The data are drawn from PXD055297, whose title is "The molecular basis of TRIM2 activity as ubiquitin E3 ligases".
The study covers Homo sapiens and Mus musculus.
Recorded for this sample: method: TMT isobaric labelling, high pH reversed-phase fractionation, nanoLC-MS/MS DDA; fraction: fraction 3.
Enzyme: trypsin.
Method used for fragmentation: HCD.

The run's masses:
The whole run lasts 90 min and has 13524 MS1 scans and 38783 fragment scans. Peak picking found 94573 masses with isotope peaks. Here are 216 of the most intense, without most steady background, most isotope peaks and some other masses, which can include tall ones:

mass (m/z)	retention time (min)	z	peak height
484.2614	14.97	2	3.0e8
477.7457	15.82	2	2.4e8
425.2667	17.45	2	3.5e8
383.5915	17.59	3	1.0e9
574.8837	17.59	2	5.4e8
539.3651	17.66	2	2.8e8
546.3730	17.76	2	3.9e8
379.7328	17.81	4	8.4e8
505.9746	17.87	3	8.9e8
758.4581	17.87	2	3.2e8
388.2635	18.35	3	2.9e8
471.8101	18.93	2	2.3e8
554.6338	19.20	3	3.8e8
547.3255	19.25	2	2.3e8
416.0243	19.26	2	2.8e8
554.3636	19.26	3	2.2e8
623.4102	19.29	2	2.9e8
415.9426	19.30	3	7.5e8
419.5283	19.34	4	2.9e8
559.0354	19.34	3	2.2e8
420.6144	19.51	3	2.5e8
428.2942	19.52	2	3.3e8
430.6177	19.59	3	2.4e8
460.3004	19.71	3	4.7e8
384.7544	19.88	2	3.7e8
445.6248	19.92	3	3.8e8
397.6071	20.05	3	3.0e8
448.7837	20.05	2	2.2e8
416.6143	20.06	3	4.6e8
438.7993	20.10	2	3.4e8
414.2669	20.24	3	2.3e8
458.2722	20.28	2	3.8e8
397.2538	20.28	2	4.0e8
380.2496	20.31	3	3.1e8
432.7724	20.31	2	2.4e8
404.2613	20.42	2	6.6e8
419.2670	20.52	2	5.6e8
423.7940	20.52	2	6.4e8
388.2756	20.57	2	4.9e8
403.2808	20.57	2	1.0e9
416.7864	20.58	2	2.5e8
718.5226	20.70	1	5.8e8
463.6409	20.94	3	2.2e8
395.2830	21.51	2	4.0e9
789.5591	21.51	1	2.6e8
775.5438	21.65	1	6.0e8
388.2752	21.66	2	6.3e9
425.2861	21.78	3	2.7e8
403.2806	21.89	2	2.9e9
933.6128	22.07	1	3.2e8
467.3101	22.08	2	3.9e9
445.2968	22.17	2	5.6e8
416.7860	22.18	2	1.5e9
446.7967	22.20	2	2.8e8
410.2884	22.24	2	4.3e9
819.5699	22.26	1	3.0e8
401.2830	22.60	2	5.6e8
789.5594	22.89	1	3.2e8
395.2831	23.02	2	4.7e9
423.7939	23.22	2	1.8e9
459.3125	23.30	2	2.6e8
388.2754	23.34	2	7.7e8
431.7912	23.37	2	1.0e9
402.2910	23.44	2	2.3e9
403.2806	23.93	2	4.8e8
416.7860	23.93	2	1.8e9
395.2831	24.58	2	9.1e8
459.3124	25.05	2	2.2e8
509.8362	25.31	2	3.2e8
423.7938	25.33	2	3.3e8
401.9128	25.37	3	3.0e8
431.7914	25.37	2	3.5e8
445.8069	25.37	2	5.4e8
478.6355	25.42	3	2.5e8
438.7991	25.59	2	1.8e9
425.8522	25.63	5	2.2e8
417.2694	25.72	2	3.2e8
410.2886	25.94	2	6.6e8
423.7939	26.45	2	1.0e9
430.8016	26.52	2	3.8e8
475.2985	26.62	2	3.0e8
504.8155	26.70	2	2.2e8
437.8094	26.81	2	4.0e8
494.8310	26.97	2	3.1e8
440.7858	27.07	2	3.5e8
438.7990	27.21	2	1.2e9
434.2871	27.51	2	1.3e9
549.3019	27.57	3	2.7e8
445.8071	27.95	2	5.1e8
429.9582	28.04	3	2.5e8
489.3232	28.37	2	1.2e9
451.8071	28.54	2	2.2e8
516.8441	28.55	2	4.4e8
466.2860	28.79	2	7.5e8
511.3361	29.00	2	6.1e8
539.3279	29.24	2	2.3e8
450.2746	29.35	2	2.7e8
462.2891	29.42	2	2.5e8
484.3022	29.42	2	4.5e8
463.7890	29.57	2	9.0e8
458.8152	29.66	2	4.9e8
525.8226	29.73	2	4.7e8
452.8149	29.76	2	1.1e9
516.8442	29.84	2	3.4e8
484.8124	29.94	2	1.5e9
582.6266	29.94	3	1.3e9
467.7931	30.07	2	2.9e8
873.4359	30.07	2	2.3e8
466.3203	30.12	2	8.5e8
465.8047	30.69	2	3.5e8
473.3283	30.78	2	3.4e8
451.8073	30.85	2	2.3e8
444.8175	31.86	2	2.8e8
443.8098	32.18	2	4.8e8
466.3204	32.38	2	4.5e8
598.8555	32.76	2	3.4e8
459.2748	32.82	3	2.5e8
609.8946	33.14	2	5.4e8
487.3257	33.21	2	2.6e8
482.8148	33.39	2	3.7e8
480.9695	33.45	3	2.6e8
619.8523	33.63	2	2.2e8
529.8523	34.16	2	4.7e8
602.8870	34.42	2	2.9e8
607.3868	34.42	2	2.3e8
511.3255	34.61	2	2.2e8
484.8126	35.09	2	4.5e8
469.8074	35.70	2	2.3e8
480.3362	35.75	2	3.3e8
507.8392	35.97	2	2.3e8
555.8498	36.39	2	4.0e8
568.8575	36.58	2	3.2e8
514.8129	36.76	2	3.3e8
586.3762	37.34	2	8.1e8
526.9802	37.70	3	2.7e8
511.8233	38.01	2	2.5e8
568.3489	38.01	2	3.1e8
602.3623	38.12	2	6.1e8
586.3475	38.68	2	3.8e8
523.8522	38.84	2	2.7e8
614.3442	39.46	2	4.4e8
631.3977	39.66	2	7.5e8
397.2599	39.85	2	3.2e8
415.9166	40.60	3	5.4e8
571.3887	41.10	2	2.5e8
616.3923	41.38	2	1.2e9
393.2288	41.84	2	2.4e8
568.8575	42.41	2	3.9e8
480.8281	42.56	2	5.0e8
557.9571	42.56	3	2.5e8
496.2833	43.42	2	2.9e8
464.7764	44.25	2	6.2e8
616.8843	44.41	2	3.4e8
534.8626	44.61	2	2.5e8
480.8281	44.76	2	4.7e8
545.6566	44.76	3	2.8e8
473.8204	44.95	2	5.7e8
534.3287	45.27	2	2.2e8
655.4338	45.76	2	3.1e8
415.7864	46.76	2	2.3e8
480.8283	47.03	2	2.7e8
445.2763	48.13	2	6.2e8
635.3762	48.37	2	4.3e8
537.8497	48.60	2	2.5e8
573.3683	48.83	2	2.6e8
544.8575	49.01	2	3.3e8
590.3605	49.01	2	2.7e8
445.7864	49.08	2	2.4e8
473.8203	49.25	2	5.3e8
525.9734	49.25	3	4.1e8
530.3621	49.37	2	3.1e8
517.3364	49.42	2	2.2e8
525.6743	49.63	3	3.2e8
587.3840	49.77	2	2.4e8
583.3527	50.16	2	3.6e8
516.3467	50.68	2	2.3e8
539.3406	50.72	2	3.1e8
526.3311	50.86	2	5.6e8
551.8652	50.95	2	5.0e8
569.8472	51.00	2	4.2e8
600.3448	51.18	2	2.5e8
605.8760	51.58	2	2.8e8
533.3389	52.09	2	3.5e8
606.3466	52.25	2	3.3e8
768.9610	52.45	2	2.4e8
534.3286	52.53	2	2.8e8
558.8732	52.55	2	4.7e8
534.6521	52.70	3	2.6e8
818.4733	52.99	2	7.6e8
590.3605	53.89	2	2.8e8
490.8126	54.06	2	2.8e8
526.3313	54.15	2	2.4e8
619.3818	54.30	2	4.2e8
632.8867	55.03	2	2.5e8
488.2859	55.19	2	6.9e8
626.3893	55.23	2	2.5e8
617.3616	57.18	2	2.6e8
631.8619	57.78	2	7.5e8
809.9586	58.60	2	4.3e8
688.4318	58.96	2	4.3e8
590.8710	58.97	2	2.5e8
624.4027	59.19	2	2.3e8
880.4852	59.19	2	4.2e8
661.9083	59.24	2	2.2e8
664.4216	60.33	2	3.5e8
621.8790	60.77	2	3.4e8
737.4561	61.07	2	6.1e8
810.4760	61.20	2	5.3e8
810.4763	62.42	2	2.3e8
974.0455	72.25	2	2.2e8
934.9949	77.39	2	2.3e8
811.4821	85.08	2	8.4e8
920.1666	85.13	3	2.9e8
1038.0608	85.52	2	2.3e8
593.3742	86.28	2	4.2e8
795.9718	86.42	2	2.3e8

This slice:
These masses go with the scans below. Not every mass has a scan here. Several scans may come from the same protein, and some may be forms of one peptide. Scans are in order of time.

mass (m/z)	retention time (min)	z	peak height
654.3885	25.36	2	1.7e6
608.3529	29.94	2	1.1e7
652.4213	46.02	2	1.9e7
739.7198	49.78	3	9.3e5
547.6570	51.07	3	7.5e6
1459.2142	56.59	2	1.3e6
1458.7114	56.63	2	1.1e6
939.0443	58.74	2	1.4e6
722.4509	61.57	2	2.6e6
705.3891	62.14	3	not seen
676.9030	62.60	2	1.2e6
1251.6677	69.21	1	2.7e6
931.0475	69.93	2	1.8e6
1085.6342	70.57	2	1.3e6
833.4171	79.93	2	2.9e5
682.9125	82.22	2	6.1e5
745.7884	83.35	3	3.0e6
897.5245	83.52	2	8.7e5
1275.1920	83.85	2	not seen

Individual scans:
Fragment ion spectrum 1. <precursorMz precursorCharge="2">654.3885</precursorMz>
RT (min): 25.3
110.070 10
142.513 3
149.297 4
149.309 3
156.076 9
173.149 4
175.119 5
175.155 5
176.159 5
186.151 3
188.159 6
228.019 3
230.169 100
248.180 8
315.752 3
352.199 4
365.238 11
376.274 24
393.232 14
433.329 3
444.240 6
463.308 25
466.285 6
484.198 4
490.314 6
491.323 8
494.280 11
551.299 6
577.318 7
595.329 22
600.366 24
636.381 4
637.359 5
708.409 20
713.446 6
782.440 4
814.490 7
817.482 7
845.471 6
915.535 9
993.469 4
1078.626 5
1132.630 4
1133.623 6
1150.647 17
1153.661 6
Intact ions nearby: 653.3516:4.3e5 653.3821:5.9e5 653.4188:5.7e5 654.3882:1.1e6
Sequence: (tmt)-YTTLHSK(tmt)
Assignment confidence: 0.99
Peak labels: imm. H at 110.070, intact tag at 230.169, internal-TLH at 352.199, a1 at 365.238, y1 at 376.274, b1 at 393.232, y2 at 463.308, a2 at 466.285, b2 at 494.280, b3-H2O at 577.318, b3 at 595.329, y3 at 600.366, b4 at 708.409, y4 at 713.446, y5 at 814.490, b5 at 845.471, y6 at 915.535

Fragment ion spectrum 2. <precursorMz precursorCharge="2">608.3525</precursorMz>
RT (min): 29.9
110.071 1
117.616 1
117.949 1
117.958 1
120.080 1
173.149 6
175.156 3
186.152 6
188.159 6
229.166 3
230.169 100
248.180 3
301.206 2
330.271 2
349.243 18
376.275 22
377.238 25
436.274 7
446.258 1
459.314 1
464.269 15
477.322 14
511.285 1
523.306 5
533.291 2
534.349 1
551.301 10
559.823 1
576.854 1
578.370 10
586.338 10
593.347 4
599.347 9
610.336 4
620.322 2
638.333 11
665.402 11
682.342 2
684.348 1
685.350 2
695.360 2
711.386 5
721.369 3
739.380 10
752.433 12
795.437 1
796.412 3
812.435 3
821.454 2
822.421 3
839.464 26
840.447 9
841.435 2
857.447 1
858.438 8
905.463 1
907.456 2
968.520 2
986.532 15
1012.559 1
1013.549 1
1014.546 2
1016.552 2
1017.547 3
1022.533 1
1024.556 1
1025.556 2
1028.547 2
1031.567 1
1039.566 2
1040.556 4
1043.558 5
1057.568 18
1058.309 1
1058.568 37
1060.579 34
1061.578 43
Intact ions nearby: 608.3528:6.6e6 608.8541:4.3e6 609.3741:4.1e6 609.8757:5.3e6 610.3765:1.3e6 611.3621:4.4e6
Sequence: (tmt)-FSSSTTK(tmt)
Assignment confidence: 0.99
Peak labels: imm. F at 120.080, intact tag at 230.169, a1 at 349.243, y1 at 376.275, b1 at 377.238, a2 at 436.274, b2-H2O at 446.258, y2-H2O at 459.314, b2 at 464.269, y2 at 477.322, a3 at 523.306, b3-H2O at 533.291, b3 at 551.301, y3 at 578.370, precursor-H2O++ at 599.347, a4 at 610.336, b4-H2O at 620.322, b4 at 638.333, y4 at 665.402, a5 at 711.386, b5-H2O at 721.369, b5 at 739.380, y5 at 752.433, y6-H2O at 821.454, b6-H2O at 822.421, y6 at 839.464

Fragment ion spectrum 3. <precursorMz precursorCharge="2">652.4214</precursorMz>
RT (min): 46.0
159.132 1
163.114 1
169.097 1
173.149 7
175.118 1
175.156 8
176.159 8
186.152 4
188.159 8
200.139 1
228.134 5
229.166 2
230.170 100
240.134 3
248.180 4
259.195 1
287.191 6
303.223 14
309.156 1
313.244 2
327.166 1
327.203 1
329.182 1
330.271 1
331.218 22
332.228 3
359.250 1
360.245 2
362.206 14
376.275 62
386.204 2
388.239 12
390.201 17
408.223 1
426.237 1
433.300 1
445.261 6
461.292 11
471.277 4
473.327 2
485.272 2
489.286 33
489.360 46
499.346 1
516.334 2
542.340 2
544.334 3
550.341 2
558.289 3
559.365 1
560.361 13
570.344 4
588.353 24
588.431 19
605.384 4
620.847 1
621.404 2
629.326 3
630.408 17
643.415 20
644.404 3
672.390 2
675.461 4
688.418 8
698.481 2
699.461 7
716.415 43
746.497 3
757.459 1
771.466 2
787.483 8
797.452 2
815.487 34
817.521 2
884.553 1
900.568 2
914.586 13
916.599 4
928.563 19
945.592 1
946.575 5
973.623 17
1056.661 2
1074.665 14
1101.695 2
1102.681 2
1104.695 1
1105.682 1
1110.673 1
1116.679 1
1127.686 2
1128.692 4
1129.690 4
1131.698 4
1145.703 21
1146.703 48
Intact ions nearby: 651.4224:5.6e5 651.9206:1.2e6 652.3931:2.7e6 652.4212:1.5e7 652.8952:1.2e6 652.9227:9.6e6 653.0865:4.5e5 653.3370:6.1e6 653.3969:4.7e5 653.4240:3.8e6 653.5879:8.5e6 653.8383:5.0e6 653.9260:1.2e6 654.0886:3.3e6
Sequence: (tmt)-TGTVQVLK(tmt)
Assignment confidence: 0.99
Peak labels: internal-VQ-CO at 200.139, internal-VQ at 228.134, intact tag at 230.170, a1 at 303.223, internal-VQV at 327.203, internal-TVQ at 329.182, b1 at 331.218, y1-NH3 at 359.250, a2 at 360.245, y1 at 376.275, internal-GTVQ at 386.204, b2 at 388.239, a3 at 461.292, b3-H2O at 471.277, b3 at 489.286, y2 at 489.360, a4 at 560.361, b4-H2O at 570.344, b4 at 588.353, y3 at 588.431, precursor-H2O++ at 643.415, a5 at 688.418, y4-H2O at 698.481, y4-NH3 at 699.461, b5 at 716.415, a6 at 787.483, b6 at 815.487, a7 at 900.568, y6 at 916.599, b7 at 928.563, y7 at 973.623

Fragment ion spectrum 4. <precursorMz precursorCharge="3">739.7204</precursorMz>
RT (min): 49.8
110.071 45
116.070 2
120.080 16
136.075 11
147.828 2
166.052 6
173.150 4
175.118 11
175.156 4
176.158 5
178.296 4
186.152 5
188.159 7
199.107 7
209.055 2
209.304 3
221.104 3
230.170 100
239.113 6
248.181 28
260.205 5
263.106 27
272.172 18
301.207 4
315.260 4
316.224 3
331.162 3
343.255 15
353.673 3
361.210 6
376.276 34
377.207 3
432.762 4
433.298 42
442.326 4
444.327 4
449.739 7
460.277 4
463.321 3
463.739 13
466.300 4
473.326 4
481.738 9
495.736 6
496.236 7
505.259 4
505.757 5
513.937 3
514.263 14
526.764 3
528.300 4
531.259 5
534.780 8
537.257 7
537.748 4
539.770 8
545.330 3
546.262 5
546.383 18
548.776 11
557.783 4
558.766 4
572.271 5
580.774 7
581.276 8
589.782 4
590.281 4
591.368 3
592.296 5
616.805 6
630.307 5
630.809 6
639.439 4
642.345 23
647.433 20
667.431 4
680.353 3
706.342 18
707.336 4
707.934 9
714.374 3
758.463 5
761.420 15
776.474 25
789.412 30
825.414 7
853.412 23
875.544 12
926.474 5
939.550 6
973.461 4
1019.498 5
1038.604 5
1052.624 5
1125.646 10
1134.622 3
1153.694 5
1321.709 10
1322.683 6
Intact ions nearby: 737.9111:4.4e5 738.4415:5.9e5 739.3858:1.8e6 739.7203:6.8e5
Sequence: (tmt)-M(ox)SQNFHTSYVETLGK(tmt) picked at isotope +1
Assignment confidence: 0.99
Peak labels: imm. H at 110.071, imm. F at 120.080, imm. Y at 136.075, intact tag at 230.170, y1 at 376.276, b1 at 377.207, y2 at 433.298, b6++ at 495.736, b6++ isotope at 496.236, b3-CH4SO at 528.300, b7-H2O++ at 537.257, b7-NH3++ at 537.748, b7++ at 546.262, y3 at 546.383, b8-H2O++ at 580.774, b8-H2O++ isotope at 581.276, b8++ at 589.782, b8++ isotope at 590.281, b3 at 592.296, b4-CH4SO at 642.345, y4 at 647.433, b4 at 706.342, y5-H2O at 758.463, y5 at 776.474, b5-CH4SO at 789.412, a5 at 825.414, b5 at 853.412, y6 at 875.544, b6-CH4SO at 926.474, y7 at 1038.604, y8 at 1125.646

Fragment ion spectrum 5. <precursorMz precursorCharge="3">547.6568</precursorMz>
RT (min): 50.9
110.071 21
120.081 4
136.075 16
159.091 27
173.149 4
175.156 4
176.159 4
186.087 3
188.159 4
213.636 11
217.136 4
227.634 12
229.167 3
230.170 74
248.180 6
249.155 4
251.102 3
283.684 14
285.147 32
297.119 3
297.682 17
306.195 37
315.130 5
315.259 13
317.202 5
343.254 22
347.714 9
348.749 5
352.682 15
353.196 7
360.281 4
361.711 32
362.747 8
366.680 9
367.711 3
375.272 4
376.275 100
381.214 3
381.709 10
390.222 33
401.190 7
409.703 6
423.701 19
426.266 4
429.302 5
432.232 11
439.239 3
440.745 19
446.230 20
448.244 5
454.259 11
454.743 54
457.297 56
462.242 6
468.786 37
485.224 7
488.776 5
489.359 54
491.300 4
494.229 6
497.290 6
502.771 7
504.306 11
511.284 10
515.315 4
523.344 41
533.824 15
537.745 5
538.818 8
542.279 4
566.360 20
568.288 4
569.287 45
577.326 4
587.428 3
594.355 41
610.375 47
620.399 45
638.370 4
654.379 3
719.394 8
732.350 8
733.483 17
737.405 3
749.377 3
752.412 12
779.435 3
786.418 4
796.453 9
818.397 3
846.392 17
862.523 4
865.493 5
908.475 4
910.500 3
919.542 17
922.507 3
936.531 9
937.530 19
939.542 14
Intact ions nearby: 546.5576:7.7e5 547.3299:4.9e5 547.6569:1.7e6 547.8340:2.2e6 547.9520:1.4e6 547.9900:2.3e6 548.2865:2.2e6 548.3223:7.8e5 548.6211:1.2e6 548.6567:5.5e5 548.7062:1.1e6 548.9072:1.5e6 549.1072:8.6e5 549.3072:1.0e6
Sequence: (tmt)-LNHQGELMLK(tmt)
Assignment confidence: 0.99
Peak labels: imm. H at 110.071, internal-QG at 186.087, intact tag at 230.170, internal-QGE-H2O at 297.119, b3++ at 297.682, internal-QGE at 315.130, a1 at 315.259, b1 at 343.254, b4-NH3++ at 353.196, b4++ at 361.711, y1 at 376.275, b5-H2O++ at 381.214, b5-NH3++ at 381.709, b5++ at 390.222, a2 at 429.302, b6-NH3++ at 446.230, b6++ at 454.743, b2 at 457.297, y2 at 489.359, b7-NH3++ at 502.771, b7++ at 511.284, a3 at 566.360, b8-NH3++ at 568.288, b3-NH3 at 577.326, b3 at 594.355, y3 at 620.399, y4 at 733.483, b5 at 779.435, y5 at 862.523, b6 at 908.475, y6 at 919.542
Probably co-isolated: (tmt)-SHDYNWSFK(tmt) (3+, m/z 547.95): b2 at 454.259, y2 at 523.344, b3 at 569.287, y3 at 610.375, b4 at 732.350, y4 at 796.453, b5 at 846.392, y5 at 910.500

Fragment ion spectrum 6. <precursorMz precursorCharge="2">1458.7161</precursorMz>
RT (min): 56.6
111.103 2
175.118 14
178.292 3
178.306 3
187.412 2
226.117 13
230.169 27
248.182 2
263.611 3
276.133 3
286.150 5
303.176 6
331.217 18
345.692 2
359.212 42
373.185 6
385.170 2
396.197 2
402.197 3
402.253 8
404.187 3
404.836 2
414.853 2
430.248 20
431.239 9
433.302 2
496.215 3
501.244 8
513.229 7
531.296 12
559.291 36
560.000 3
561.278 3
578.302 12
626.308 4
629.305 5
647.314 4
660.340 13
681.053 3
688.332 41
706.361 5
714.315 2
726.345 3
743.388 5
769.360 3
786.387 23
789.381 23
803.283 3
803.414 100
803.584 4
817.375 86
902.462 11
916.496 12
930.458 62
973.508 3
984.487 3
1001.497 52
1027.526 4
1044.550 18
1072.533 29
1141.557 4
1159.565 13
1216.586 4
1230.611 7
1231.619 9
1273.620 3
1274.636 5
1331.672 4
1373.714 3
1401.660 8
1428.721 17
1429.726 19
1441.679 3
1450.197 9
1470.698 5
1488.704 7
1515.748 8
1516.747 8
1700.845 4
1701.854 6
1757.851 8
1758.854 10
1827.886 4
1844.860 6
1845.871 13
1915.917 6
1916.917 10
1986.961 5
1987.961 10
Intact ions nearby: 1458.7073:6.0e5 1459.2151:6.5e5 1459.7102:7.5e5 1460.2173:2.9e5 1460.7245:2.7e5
Sequence: (tmt)-EAEEELAASGGQSPTGEQIPQFQQR
Assignment confidence: 0.99
Peak labels: y1 at 175.118, internal-PQ at 226.117, intact tag at 230.169, internal-QF at 276.133, y2-NH3 at 286.150, y2 at 303.176, a1 at 331.217, b1 at 359.212, internal-PQF at 373.185, internal-PTGE at 385.170, a2 at 402.253, b2 at 430.248, y3 at 431.239, internal-PQFQ at 501.244, internal-PTGEQ at 513.229, a3 at 531.296, b3 at 559.291, y4-NH3 at 561.278, y4 at 578.302, internal-PTGEQI at 626.308, internal-PQFQQ at 629.305, a4 at 660.340, b4 at 688.332, y5 at 706.361, y6-NH3 at 786.387, a5 at 789.381, y6 at 803.414, b5 at 817.375, a6 at 902.462, y7 at 916.496, b6 at 930.458, b7 at 1001.497, y8-NH3 at 1027.526, y8 at 1044.550, b8 at 1072.533, b9-H2O at 1141.557, b9 at 1159.565, b10 at 1216.586, y10 at 1230.611, y10 isotope at 1231.619, y11 at 1331.672, b12 at 1401.660, y12 at 1428.721, y12 isotope at 1429.726, precursor-NH3++ at 1450.197, b13-H2O at 1470.698, b13 at 1488.704, y13 at 1515.748, y13 isotope at 1516.747, y15 at 1700.845, y15 isotope at 1701.854, y16 at 1757.851, y16 isotope at 1758.854, y18 at 1915.917, y18 isotope at 1916.917, y19 at 1986.961, y19 isotope at 1987.961

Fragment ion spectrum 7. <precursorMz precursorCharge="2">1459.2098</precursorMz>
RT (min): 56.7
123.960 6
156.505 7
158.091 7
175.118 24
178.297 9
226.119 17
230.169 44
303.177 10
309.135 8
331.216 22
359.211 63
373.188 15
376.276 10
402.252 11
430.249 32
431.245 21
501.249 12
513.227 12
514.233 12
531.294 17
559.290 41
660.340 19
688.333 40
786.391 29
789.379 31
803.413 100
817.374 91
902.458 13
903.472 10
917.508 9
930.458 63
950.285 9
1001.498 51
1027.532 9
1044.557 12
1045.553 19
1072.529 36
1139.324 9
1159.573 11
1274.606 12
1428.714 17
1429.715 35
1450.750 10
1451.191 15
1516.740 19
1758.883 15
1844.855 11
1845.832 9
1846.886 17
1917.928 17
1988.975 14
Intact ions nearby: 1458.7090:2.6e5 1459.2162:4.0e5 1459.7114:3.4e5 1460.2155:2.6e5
Sequence: (tmt)-EAEEELAASGGQSPTGEQIPQFQQR picked at isotope +1
Assignment confidence: 0.90
Not ruled out: (tmt)-EAEEELAASGGQ(deam)SPTGEQIPQFQQR, 0.05
The 1 Da shift has two readings: isotope or deamidation.
Peak labels for the first candidate: y1-NH3 at 158.091, y1 at 175.118, internal-PQ at 226.119, intact tag at 230.169, y2 at 303.177, a1 at 331.216, b1 at 359.211, internal-PQF at 373.188, a2 at 402.252, b2 at 430.249, internal-PTGEQ at 513.227, internal-PTGEQ isotope at 514.233, a3 at 531.294, b3 at 559.290, a4 at 660.340, b4 at 688.333, y6-NH3 at 786.391, a5 at 789.379, y6 at 803.413, b5 at 817.374, a6 at 902.458, b6 at 930.458, b7 at 1001.498, y8-NH3 at 1027.532, y8 at 1044.557, y8 isotope at 1045.553, b8 at 1072.529, b9 at 1159.573, y12 at 1428.714, y12 isotope at 1429.715

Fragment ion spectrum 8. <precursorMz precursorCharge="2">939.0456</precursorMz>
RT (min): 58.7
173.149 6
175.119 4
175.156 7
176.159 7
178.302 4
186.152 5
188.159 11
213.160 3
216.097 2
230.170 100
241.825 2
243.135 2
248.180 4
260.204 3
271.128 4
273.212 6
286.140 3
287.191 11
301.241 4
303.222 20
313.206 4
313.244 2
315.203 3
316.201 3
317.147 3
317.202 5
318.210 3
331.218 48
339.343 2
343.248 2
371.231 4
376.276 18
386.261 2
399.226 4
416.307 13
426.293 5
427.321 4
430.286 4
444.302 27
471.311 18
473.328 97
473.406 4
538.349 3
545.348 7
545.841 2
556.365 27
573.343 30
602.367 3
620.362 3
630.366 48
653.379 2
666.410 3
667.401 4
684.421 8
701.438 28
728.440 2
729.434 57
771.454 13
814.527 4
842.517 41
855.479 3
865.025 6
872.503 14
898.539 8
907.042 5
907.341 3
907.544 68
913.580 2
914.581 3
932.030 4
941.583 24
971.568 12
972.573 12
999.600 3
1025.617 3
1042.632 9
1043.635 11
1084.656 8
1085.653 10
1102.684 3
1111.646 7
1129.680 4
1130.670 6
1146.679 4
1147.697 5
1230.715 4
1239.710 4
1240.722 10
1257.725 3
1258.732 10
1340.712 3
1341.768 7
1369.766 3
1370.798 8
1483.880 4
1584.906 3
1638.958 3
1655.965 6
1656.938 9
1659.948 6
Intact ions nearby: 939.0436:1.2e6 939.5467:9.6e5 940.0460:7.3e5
Sequence: (tmt)-TIEGVIVTSQM(ox)PK(tmt)
Assignment confidence: 0.99
Peak labels: internal-VI at 213.160, internal-SQ at 216.097, intact tag at 230.170, internal-IE at 243.135, internal-EGV at 286.140, a1 at 303.222, internal-TSQ at 317.147, b1 at 331.218, y1 at 376.276, internal-IEGV at 399.226, a2 at 416.307, b2-H2O at 426.293, b2 at 444.302, y2 at 473.328, a3 at 545.348, y3-CH4SO at 556.365, b3 at 573.343, a4 at 602.367, y3 at 620.362, b4 at 630.366, y4-CH4SO at 684.421, a5 at 701.438, b5 at 729.434, y5-CH4SO at 771.454, a6 at 814.527, b6 at 842.517, y6-CH4SO at 872.503, precursor-CH4SO++ at 907.042, b7 at 941.583, y7-CH4SO at 971.568, y7-CH4SO isotope at 972.573, b8 at 1042.632, b8 isotope at 1043.635, y8-CH4SO at 1084.656, y8-CH4SO isotope at 1085.653, b9-H2O at 1111.646, b10-H2O at 1239.710, b10 at 1257.725

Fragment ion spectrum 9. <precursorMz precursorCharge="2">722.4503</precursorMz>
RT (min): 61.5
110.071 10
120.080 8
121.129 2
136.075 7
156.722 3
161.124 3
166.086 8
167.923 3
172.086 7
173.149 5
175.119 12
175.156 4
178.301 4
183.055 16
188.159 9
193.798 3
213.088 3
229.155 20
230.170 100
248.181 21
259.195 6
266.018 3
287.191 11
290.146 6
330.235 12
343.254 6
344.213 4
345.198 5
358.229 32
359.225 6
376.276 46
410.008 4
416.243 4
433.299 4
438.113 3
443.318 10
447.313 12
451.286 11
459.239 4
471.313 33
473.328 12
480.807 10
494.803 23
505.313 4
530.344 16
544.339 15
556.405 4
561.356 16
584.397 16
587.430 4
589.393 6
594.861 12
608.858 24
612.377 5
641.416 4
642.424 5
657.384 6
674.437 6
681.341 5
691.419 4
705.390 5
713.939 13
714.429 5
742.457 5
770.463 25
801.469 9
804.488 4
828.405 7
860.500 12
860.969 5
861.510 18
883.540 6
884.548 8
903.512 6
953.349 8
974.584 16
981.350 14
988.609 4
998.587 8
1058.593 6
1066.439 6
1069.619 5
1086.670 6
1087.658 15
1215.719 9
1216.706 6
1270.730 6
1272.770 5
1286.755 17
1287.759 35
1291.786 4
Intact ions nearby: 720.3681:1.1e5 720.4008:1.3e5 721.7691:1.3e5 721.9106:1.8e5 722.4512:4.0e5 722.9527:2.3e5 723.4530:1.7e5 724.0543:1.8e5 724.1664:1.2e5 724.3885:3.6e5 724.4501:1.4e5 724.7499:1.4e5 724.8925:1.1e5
Sequence: (tmt)-GALLGEINAK(tmt)
Assignment confidence: 0.99
Peak labels: intact tag at 230.170, a1 at 259.195, b1 at 287.191, a2 at 330.235, b2 at 358.229, y1 at 376.276, a3 at 443.318, y2 at 447.313, b3 at 471.313, a4 at 556.405, y3 at 561.356, b4 at 584.397, b5 at 641.416, y4 at 674.437, precursor-NH3++ at 713.939, b6 at 770.463, y6 at 860.500, b7 at 883.540, y8 at 1086.670

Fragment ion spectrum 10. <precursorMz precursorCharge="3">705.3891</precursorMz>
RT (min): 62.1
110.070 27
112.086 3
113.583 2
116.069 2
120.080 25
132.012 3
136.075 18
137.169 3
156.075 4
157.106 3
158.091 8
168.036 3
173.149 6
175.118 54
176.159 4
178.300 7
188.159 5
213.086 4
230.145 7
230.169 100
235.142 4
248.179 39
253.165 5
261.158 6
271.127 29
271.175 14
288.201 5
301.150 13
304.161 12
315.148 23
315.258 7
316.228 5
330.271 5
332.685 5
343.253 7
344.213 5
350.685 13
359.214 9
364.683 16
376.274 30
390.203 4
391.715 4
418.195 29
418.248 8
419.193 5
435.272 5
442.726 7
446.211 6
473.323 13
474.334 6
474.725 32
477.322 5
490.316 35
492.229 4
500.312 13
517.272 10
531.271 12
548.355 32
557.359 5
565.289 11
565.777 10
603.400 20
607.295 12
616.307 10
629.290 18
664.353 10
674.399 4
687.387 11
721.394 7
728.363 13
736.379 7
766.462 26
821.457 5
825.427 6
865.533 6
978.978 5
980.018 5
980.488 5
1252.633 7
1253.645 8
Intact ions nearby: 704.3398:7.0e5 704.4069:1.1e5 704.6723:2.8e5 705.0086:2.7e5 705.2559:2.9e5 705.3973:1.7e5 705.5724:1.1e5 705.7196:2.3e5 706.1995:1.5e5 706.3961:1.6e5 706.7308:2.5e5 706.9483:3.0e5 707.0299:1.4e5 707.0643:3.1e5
Sequence: (tmt)-M(ox)DHVYGLSTVYLNK(tmt)
Assignment confidence: 0.90
Peak labels: imm. H at 110.070, imm. Y at 136.075, intact tag at 230.169, b3++ at 315.148, b4++ at 364.683, y1 at 376.274, b5++ at 446.211, b6++ at 474.725, y2 at 490.316, b2 at 492.229, b7++ at 531.271, b3-CH4SO at 565.289, b8-H2O++ at 565.777, y3 at 603.400, b9-H2O++ at 616.307, b3 at 629.290, b4 at 728.363, y4 at 766.462, y5 at 865.533

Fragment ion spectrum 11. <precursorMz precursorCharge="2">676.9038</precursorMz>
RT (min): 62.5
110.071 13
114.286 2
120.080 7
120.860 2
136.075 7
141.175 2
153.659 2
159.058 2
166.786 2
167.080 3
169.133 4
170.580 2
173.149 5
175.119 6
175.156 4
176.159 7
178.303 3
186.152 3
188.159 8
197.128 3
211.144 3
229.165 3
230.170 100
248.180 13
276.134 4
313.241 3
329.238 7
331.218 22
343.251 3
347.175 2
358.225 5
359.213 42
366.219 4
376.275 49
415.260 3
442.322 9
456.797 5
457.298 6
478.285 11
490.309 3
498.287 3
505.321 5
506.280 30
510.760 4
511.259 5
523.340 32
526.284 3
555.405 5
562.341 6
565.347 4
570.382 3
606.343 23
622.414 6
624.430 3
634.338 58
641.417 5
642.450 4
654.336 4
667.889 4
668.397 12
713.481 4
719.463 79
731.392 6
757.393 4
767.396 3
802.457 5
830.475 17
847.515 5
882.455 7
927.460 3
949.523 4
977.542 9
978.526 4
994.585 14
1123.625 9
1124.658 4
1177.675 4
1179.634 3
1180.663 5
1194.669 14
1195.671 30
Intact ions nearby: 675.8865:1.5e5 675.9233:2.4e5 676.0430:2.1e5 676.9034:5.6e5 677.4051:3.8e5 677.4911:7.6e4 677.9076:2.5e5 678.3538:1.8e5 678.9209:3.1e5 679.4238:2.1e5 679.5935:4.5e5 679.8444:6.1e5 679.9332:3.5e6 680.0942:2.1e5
Sequence: (tmt)-EFQPVFK(tmt)
Assignment confidence: 0.99
Peak labels: imm. F at 120.080, internal-PV-CO at 169.133, internal-PV at 197.128, intact tag at 230.170, internal-FQ at 276.134, a1 at 331.218, b1 at 359.213, y1 at 376.275, a2 at 478.285, b2 at 506.280, y2 at 523.340, a3 at 606.343, y3 at 622.414, b3 at 634.338, precursor-H2O++ at 667.889, precursor-NH3++ at 668.397, y4 at 719.463, b4 at 731.392, b5 at 830.475, y5 at 847.515, b6 at 977.542, y6 at 994.585

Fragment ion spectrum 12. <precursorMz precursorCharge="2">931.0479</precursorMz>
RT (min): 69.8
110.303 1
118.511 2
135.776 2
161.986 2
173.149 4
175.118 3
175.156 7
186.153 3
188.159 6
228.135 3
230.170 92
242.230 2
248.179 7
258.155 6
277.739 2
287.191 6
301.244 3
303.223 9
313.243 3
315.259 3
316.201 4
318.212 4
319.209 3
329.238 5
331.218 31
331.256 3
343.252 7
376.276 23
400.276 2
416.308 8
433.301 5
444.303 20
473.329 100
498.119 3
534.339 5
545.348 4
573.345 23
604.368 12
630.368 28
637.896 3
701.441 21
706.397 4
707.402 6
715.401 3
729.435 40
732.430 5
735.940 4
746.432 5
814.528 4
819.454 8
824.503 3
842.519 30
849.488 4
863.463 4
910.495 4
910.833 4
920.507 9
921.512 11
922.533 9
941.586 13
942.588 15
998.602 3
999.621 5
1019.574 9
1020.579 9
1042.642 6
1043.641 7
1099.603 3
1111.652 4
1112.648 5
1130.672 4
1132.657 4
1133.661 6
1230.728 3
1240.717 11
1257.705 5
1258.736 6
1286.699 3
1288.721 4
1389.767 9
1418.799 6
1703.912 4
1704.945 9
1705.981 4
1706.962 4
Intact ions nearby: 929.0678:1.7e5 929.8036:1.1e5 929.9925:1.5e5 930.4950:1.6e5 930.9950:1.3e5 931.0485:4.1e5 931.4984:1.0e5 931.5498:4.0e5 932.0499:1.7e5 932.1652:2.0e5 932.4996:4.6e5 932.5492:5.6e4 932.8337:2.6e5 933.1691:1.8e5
Against scan 8, this peptide measures about 16.00 Da lighter. Recurring here: scan 8's b3, b4, b5, b6, b7, b8, y1 and y2. Moved by the same mass: that scan's y3 to 604.368.
Sequence: (tmt)-TIEGVIVTSQMPK(tmt)
Assignment confidence: 0.99
Peak labels: intact tag at 230.170, a1 at 303.223, b1 at 331.218, y1 at 376.276, a2 at 416.308, b2 at 444.303, y2 at 473.329, a3 at 545.348, b3 at 573.345, y3 at 604.368, b4 at 630.368, a5 at 701.441, y4-NH3 at 715.401, b5 at 729.435, y4 at 732.430, a6 at 814.528, y5 at 819.454, b6-H2O at 824.503, b6 at 842.519, y6 at 920.507, precursor-NH3++ at 922.533, b7 at 941.586, b7 isotope at 942.588, y7 at 1019.574, y7 isotope at 1020.579, b8 at 1042.642, b8 isotope at 1043.641, b9-H2O at 1111.652, b9-H2O isotope at 1112.648, y8 at 1132.657, y8 isotope at 1133.661

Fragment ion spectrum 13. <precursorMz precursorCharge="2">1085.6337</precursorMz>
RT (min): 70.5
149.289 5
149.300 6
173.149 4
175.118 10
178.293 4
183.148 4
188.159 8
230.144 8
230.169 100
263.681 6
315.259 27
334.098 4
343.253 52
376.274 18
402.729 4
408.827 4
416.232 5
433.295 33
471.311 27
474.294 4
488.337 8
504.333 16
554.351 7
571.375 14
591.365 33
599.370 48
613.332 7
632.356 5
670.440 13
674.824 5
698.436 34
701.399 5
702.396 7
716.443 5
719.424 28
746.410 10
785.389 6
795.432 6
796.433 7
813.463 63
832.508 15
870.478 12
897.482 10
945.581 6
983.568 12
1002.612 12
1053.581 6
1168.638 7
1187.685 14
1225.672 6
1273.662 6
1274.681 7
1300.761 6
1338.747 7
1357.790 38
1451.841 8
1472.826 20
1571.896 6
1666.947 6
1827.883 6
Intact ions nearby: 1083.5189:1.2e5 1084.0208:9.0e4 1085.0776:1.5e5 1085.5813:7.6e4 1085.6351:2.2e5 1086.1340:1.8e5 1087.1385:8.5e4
Sequence: (tmt)-LQQVN(deam)GLGQGLIQSAGK(tmt)
Assignment confidence: 0.99
Peak labels: intact tag at 230.169, a1 at 315.259, b1 at 343.253, y1 at 376.274, y2 at 433.295, b2 at 471.311, y3 at 504.333, a3 at 571.375, y4 at 591.365, b3 at 599.370, a4 at 670.440, b4 at 698.436, y5-NH3 at 702.396, y5 at 719.424, b5-NH3 at 796.433, b5 at 813.463, y6 at 832.508, b6 at 870.478, y7 at 945.581, b7 at 983.568, y8 at 1002.612, b9 at 1168.638, y10 at 1187.685, b10 at 1225.672, y11 at 1300.761, b11 at 1338.747, y12 at 1357.790, b12 at 1451.841, y13 at 1472.826, y14 at 1571.896, b14 at 1666.947

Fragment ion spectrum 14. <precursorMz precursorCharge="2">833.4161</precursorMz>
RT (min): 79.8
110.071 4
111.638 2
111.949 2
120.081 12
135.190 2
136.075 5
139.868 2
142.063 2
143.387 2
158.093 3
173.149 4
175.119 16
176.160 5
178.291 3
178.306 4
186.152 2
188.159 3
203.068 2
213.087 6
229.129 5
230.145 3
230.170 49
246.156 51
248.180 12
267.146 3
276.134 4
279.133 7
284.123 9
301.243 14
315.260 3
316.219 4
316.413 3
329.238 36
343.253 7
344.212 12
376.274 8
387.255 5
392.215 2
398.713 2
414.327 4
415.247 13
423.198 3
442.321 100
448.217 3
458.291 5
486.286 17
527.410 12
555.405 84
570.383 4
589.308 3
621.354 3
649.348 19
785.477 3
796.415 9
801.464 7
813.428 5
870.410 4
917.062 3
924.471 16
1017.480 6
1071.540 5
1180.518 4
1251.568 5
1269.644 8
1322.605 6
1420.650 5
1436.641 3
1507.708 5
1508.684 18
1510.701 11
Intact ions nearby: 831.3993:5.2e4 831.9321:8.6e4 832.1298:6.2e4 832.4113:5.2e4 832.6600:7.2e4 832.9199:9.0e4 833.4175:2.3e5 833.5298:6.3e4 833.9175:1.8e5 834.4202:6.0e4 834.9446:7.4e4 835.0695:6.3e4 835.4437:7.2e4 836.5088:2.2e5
Sequence: (tmt)-NAAYFQFFSDAR
Assignment confidence: 0.99
Peak labels: imm. F at 120.081, imm. Y at 136.075, y1-NH3 at 158.093, y1 at 175.119, y2-NH3 at 229.129, intact tag at 230.170, y2 at 246.156, a1 at 316.219, b1 at 344.212, a2 at 387.255, b2 at 415.247, internal-FQF at 423.198, y4 at 448.217, a3 at 458.291, b3 at 486.286, a4 at 621.354, b4 at 649.348, b5 at 796.415, y7 at 870.410, b6 at 924.471, y8 at 1017.480, b7 at 1071.540, y10 at 1251.568, y11 at 1322.605, b10 at 1420.650

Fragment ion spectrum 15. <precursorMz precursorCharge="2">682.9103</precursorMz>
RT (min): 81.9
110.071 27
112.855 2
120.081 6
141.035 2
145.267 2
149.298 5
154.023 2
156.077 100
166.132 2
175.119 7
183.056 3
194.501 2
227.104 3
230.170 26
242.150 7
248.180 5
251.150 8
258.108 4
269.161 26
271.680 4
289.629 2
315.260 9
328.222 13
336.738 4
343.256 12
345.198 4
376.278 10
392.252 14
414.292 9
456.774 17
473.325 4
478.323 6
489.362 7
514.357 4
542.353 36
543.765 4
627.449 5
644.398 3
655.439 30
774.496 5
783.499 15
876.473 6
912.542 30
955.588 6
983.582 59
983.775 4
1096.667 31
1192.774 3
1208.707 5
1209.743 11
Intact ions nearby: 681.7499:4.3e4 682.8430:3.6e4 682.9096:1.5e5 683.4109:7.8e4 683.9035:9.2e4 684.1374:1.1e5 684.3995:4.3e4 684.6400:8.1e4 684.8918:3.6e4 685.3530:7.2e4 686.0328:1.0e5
Sequence: (tmt)-IAQLQEALLH
Assignment confidence: 0.99
Peak labels: imm. H at 110.071, y1 at 156.077, intact tag at 230.170, internal-QL at 242.150, y2-H2O at 251.150, internal-QE at 258.108, y2 at 269.161, a1 at 315.260, b1 at 343.256, b2 at 414.292, a3 at 514.357, b3 at 542.353, b4 at 655.439, b5 at 783.499, b6 at 912.542, a7 at 955.588, b7 at 983.582, b8 at 1096.667, b9 at 1209.743

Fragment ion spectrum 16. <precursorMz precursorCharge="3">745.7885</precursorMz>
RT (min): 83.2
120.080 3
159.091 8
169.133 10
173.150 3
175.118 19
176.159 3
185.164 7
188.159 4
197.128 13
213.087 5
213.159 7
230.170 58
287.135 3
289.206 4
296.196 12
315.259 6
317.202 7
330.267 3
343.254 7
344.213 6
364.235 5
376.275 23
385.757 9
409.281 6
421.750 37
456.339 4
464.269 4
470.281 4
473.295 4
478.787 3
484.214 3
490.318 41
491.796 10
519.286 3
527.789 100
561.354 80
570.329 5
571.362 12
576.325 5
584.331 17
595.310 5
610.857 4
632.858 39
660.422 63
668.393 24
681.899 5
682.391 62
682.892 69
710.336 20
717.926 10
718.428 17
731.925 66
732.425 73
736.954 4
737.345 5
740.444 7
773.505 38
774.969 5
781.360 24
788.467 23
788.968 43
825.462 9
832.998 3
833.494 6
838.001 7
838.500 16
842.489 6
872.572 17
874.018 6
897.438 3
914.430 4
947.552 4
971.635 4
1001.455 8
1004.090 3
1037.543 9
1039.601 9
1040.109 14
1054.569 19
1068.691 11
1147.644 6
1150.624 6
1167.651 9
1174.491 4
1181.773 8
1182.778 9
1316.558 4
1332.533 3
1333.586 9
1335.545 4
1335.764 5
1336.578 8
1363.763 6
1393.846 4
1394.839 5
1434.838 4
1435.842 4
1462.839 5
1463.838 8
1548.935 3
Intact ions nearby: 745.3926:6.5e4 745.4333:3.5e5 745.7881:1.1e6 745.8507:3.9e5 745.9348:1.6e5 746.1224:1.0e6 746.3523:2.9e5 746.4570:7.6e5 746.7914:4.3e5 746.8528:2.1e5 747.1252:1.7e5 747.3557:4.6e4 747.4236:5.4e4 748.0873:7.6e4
Sequence: (tmt)-LLDRDPDLPVVIVANK(tmt)
Assignment confidence: 0.99
Peak labels: internal-PV-CO at 169.133, internal-VI-CO at 185.164, internal-PV at 197.128, internal-DP at 213.087, internal-VI at 213.159, intact tag at 230.170, internal-PVV at 296.196, a1 at 315.259, b1 at 343.254, b4++ at 364.235, y1 at 376.275, internal-LPVV at 409.281, b5++ at 421.750, b2 at 456.339, b6++ at 470.281, y2-NH3 at 473.295, internal-DRDP at 484.214, y2 at 490.318, b7++ at 527.789, y3 at 561.354, b3 at 571.362, b8++ at 584.331, b9++ at 632.858, y4 at 660.422, b10++ at 682.391, b10++ isotope at 682.892, b11++ at 731.925, b11++ isotope at 732.425, y5 at 773.505, b12++ at 788.467, b12++ isotope at 788.968, b5-NH3 at 825.462, y13++ at 832.998, y13++ isotope at 833.494, b13++ at 838.001, b5 at 842.489, y6 at 872.572, y7 at 971.635, b7-NH3 at 1037.543, b7 at 1054.569, y8 at 1068.691, b8-NH3 at 1150.624, b8 at 1167.651, y9 at 1181.773, y9 isotope at 1182.778, b10 at 1363.763, y11 at 1393.846, y11 isotope at 1394.839, a11 at 1434.838, a11 isotope at 1435.842, b11 at 1462.839, b11 isotope at 1463.838

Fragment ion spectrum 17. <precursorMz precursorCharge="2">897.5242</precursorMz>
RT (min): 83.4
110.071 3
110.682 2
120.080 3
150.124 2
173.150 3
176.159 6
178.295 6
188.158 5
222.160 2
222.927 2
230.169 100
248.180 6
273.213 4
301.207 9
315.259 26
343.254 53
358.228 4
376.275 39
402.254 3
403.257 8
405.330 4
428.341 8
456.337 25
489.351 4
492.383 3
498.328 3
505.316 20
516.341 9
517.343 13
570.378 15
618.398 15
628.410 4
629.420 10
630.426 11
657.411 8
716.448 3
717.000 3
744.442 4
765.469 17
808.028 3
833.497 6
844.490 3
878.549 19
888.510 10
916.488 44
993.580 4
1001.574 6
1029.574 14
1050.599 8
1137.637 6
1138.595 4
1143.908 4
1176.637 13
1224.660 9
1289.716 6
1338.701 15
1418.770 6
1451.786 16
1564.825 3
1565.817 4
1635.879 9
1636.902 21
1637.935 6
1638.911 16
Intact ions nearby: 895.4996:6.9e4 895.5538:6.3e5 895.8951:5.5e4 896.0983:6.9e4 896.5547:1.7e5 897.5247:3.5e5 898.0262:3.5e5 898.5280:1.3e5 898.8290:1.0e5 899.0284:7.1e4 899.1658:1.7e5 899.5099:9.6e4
Sequence: (tmt)-LINSSGDIFLEK(tmt)
Assignment confidence: 0.99
Peak labels: imm. F at 120.080, intact tag at 230.169, a1 at 315.259, b1 at 343.254, y1 at 376.275, a2 at 428.341, b2 at 456.337, y2 at 505.316, b3 at 570.378, y3 at 618.398, a4 at 629.420, b4 at 657.411, a5 at 716.448, b5 at 744.442, y4 at 765.469, y5 at 878.549, precursor-H2O++ at 888.510, b7 at 916.488, y6 at 993.580, a8 at 1001.574, b8 at 1029.574, y7 at 1050.599, y8 at 1137.637, b9 at 1176.637, y9 at 1224.660, b10 at 1289.716, y10 at 1338.701, b11 at 1418.770, y11 at 1451.786

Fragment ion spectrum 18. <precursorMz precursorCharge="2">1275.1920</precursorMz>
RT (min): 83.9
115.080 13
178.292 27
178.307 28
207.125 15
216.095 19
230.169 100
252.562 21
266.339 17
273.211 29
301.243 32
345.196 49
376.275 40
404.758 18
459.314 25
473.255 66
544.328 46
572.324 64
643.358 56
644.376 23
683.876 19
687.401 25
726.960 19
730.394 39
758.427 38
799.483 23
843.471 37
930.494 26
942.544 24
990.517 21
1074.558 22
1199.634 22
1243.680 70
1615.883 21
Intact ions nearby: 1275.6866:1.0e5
Sequence: (tmt)-DQVASLSSGVIQEALANNM(ox)K(tmt)
Assignment confidence: 0.90
Peak labels: intact tag at 230.169, b1 at 345.196, y1 at 376.275, y2-CH4SO at 459.314, b2 at 473.255, a3 at 544.328, b3 at 572.324, b4 at 643.358, y4-CH4SO at 687.401, b5 at 730.394, b6 at 843.471, b7 at 930.494, b9 at 1074.558

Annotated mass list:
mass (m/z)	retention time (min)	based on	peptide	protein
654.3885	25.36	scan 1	(tmt)-YTTLHSK(tmt)	Macf1
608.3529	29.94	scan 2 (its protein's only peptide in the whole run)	(tmt)-FSSSTTK(tmt)	Utf1 (or a close relative) (rests on one peptide)
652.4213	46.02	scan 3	(tmt)-TGTVQVLK(tmt)	Macf1
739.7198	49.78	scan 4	(tmt)-M(ox)SQNFHTSYVETLGK(tmt) picked at isotope +1	Macf1
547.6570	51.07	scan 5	(tmt)-LNHQGELMLK(tmt)	Macf1
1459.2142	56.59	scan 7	(tmt)-EAEEELAASGGQSPTGEQIPQFQQR picked at isotope +1	Macf1
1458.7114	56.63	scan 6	(tmt)-EAEEELAASGGQSPTGEQIPQFQQR	Macf1
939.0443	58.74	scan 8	(tmt)-TIEGVIVTSQM(ox)PK(tmt)	Ap3m2
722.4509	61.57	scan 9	(tmt)-GALLGEINAK(tmt)	Macf1
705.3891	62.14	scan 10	(tmt)-M(ox)DHVYGLSTVYLNK(tmt)	Macf1
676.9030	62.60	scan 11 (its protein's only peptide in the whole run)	(tmt)-EFQPVFK(tmt)	Heatr3 (rests on one peptide)
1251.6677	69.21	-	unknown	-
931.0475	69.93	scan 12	(tmt)-TIEGVIVTSQMPK(tmt)	Ap3m2
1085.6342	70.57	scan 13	(tmt)-LQQVN(deam)GLGQGLIQSAGK(tmt)	Macf1
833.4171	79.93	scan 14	(tmt)-NAAYFQFFSDAR	Macf1
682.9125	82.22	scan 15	(tmt)-IAQLQEALLH	Macf1
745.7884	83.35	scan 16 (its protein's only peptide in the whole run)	(tmt)-LLDRDPDLPVVIVANK(tmt)	Arl10 (rests on one peptide)
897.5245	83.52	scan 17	(tmt)-LINSSGDIFLEK(tmt)	Ap3m2
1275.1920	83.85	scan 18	(tmt)-DQVASLSSGVIQEALANNM(ox)K(tmt)	Macf1

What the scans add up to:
- Scans 1, 3, 4, 5, 6, 7, 9, 10, 13, 14, 15 and 18: 11 peptides of Microtubule-actin cross-linking factor 1, isoforms 1/2/3/4 (Macf1, Q9QXZ0). These scans cover residues 646-660, 785-796, 1142-1155, 3942-3948, 4100-4119, 4342-4351, 5250-5266, 5295-5304, 5539-5563, 6129-6138 and 6671-6678 of its 7354 residues.
- Scans 8, 12 and 17: 2 peptides of AP-3 complex subunit mu-2 (Ap3m2, Q8R2R9). These scans cover residues 7-18 and 304-316 of its 418 residues.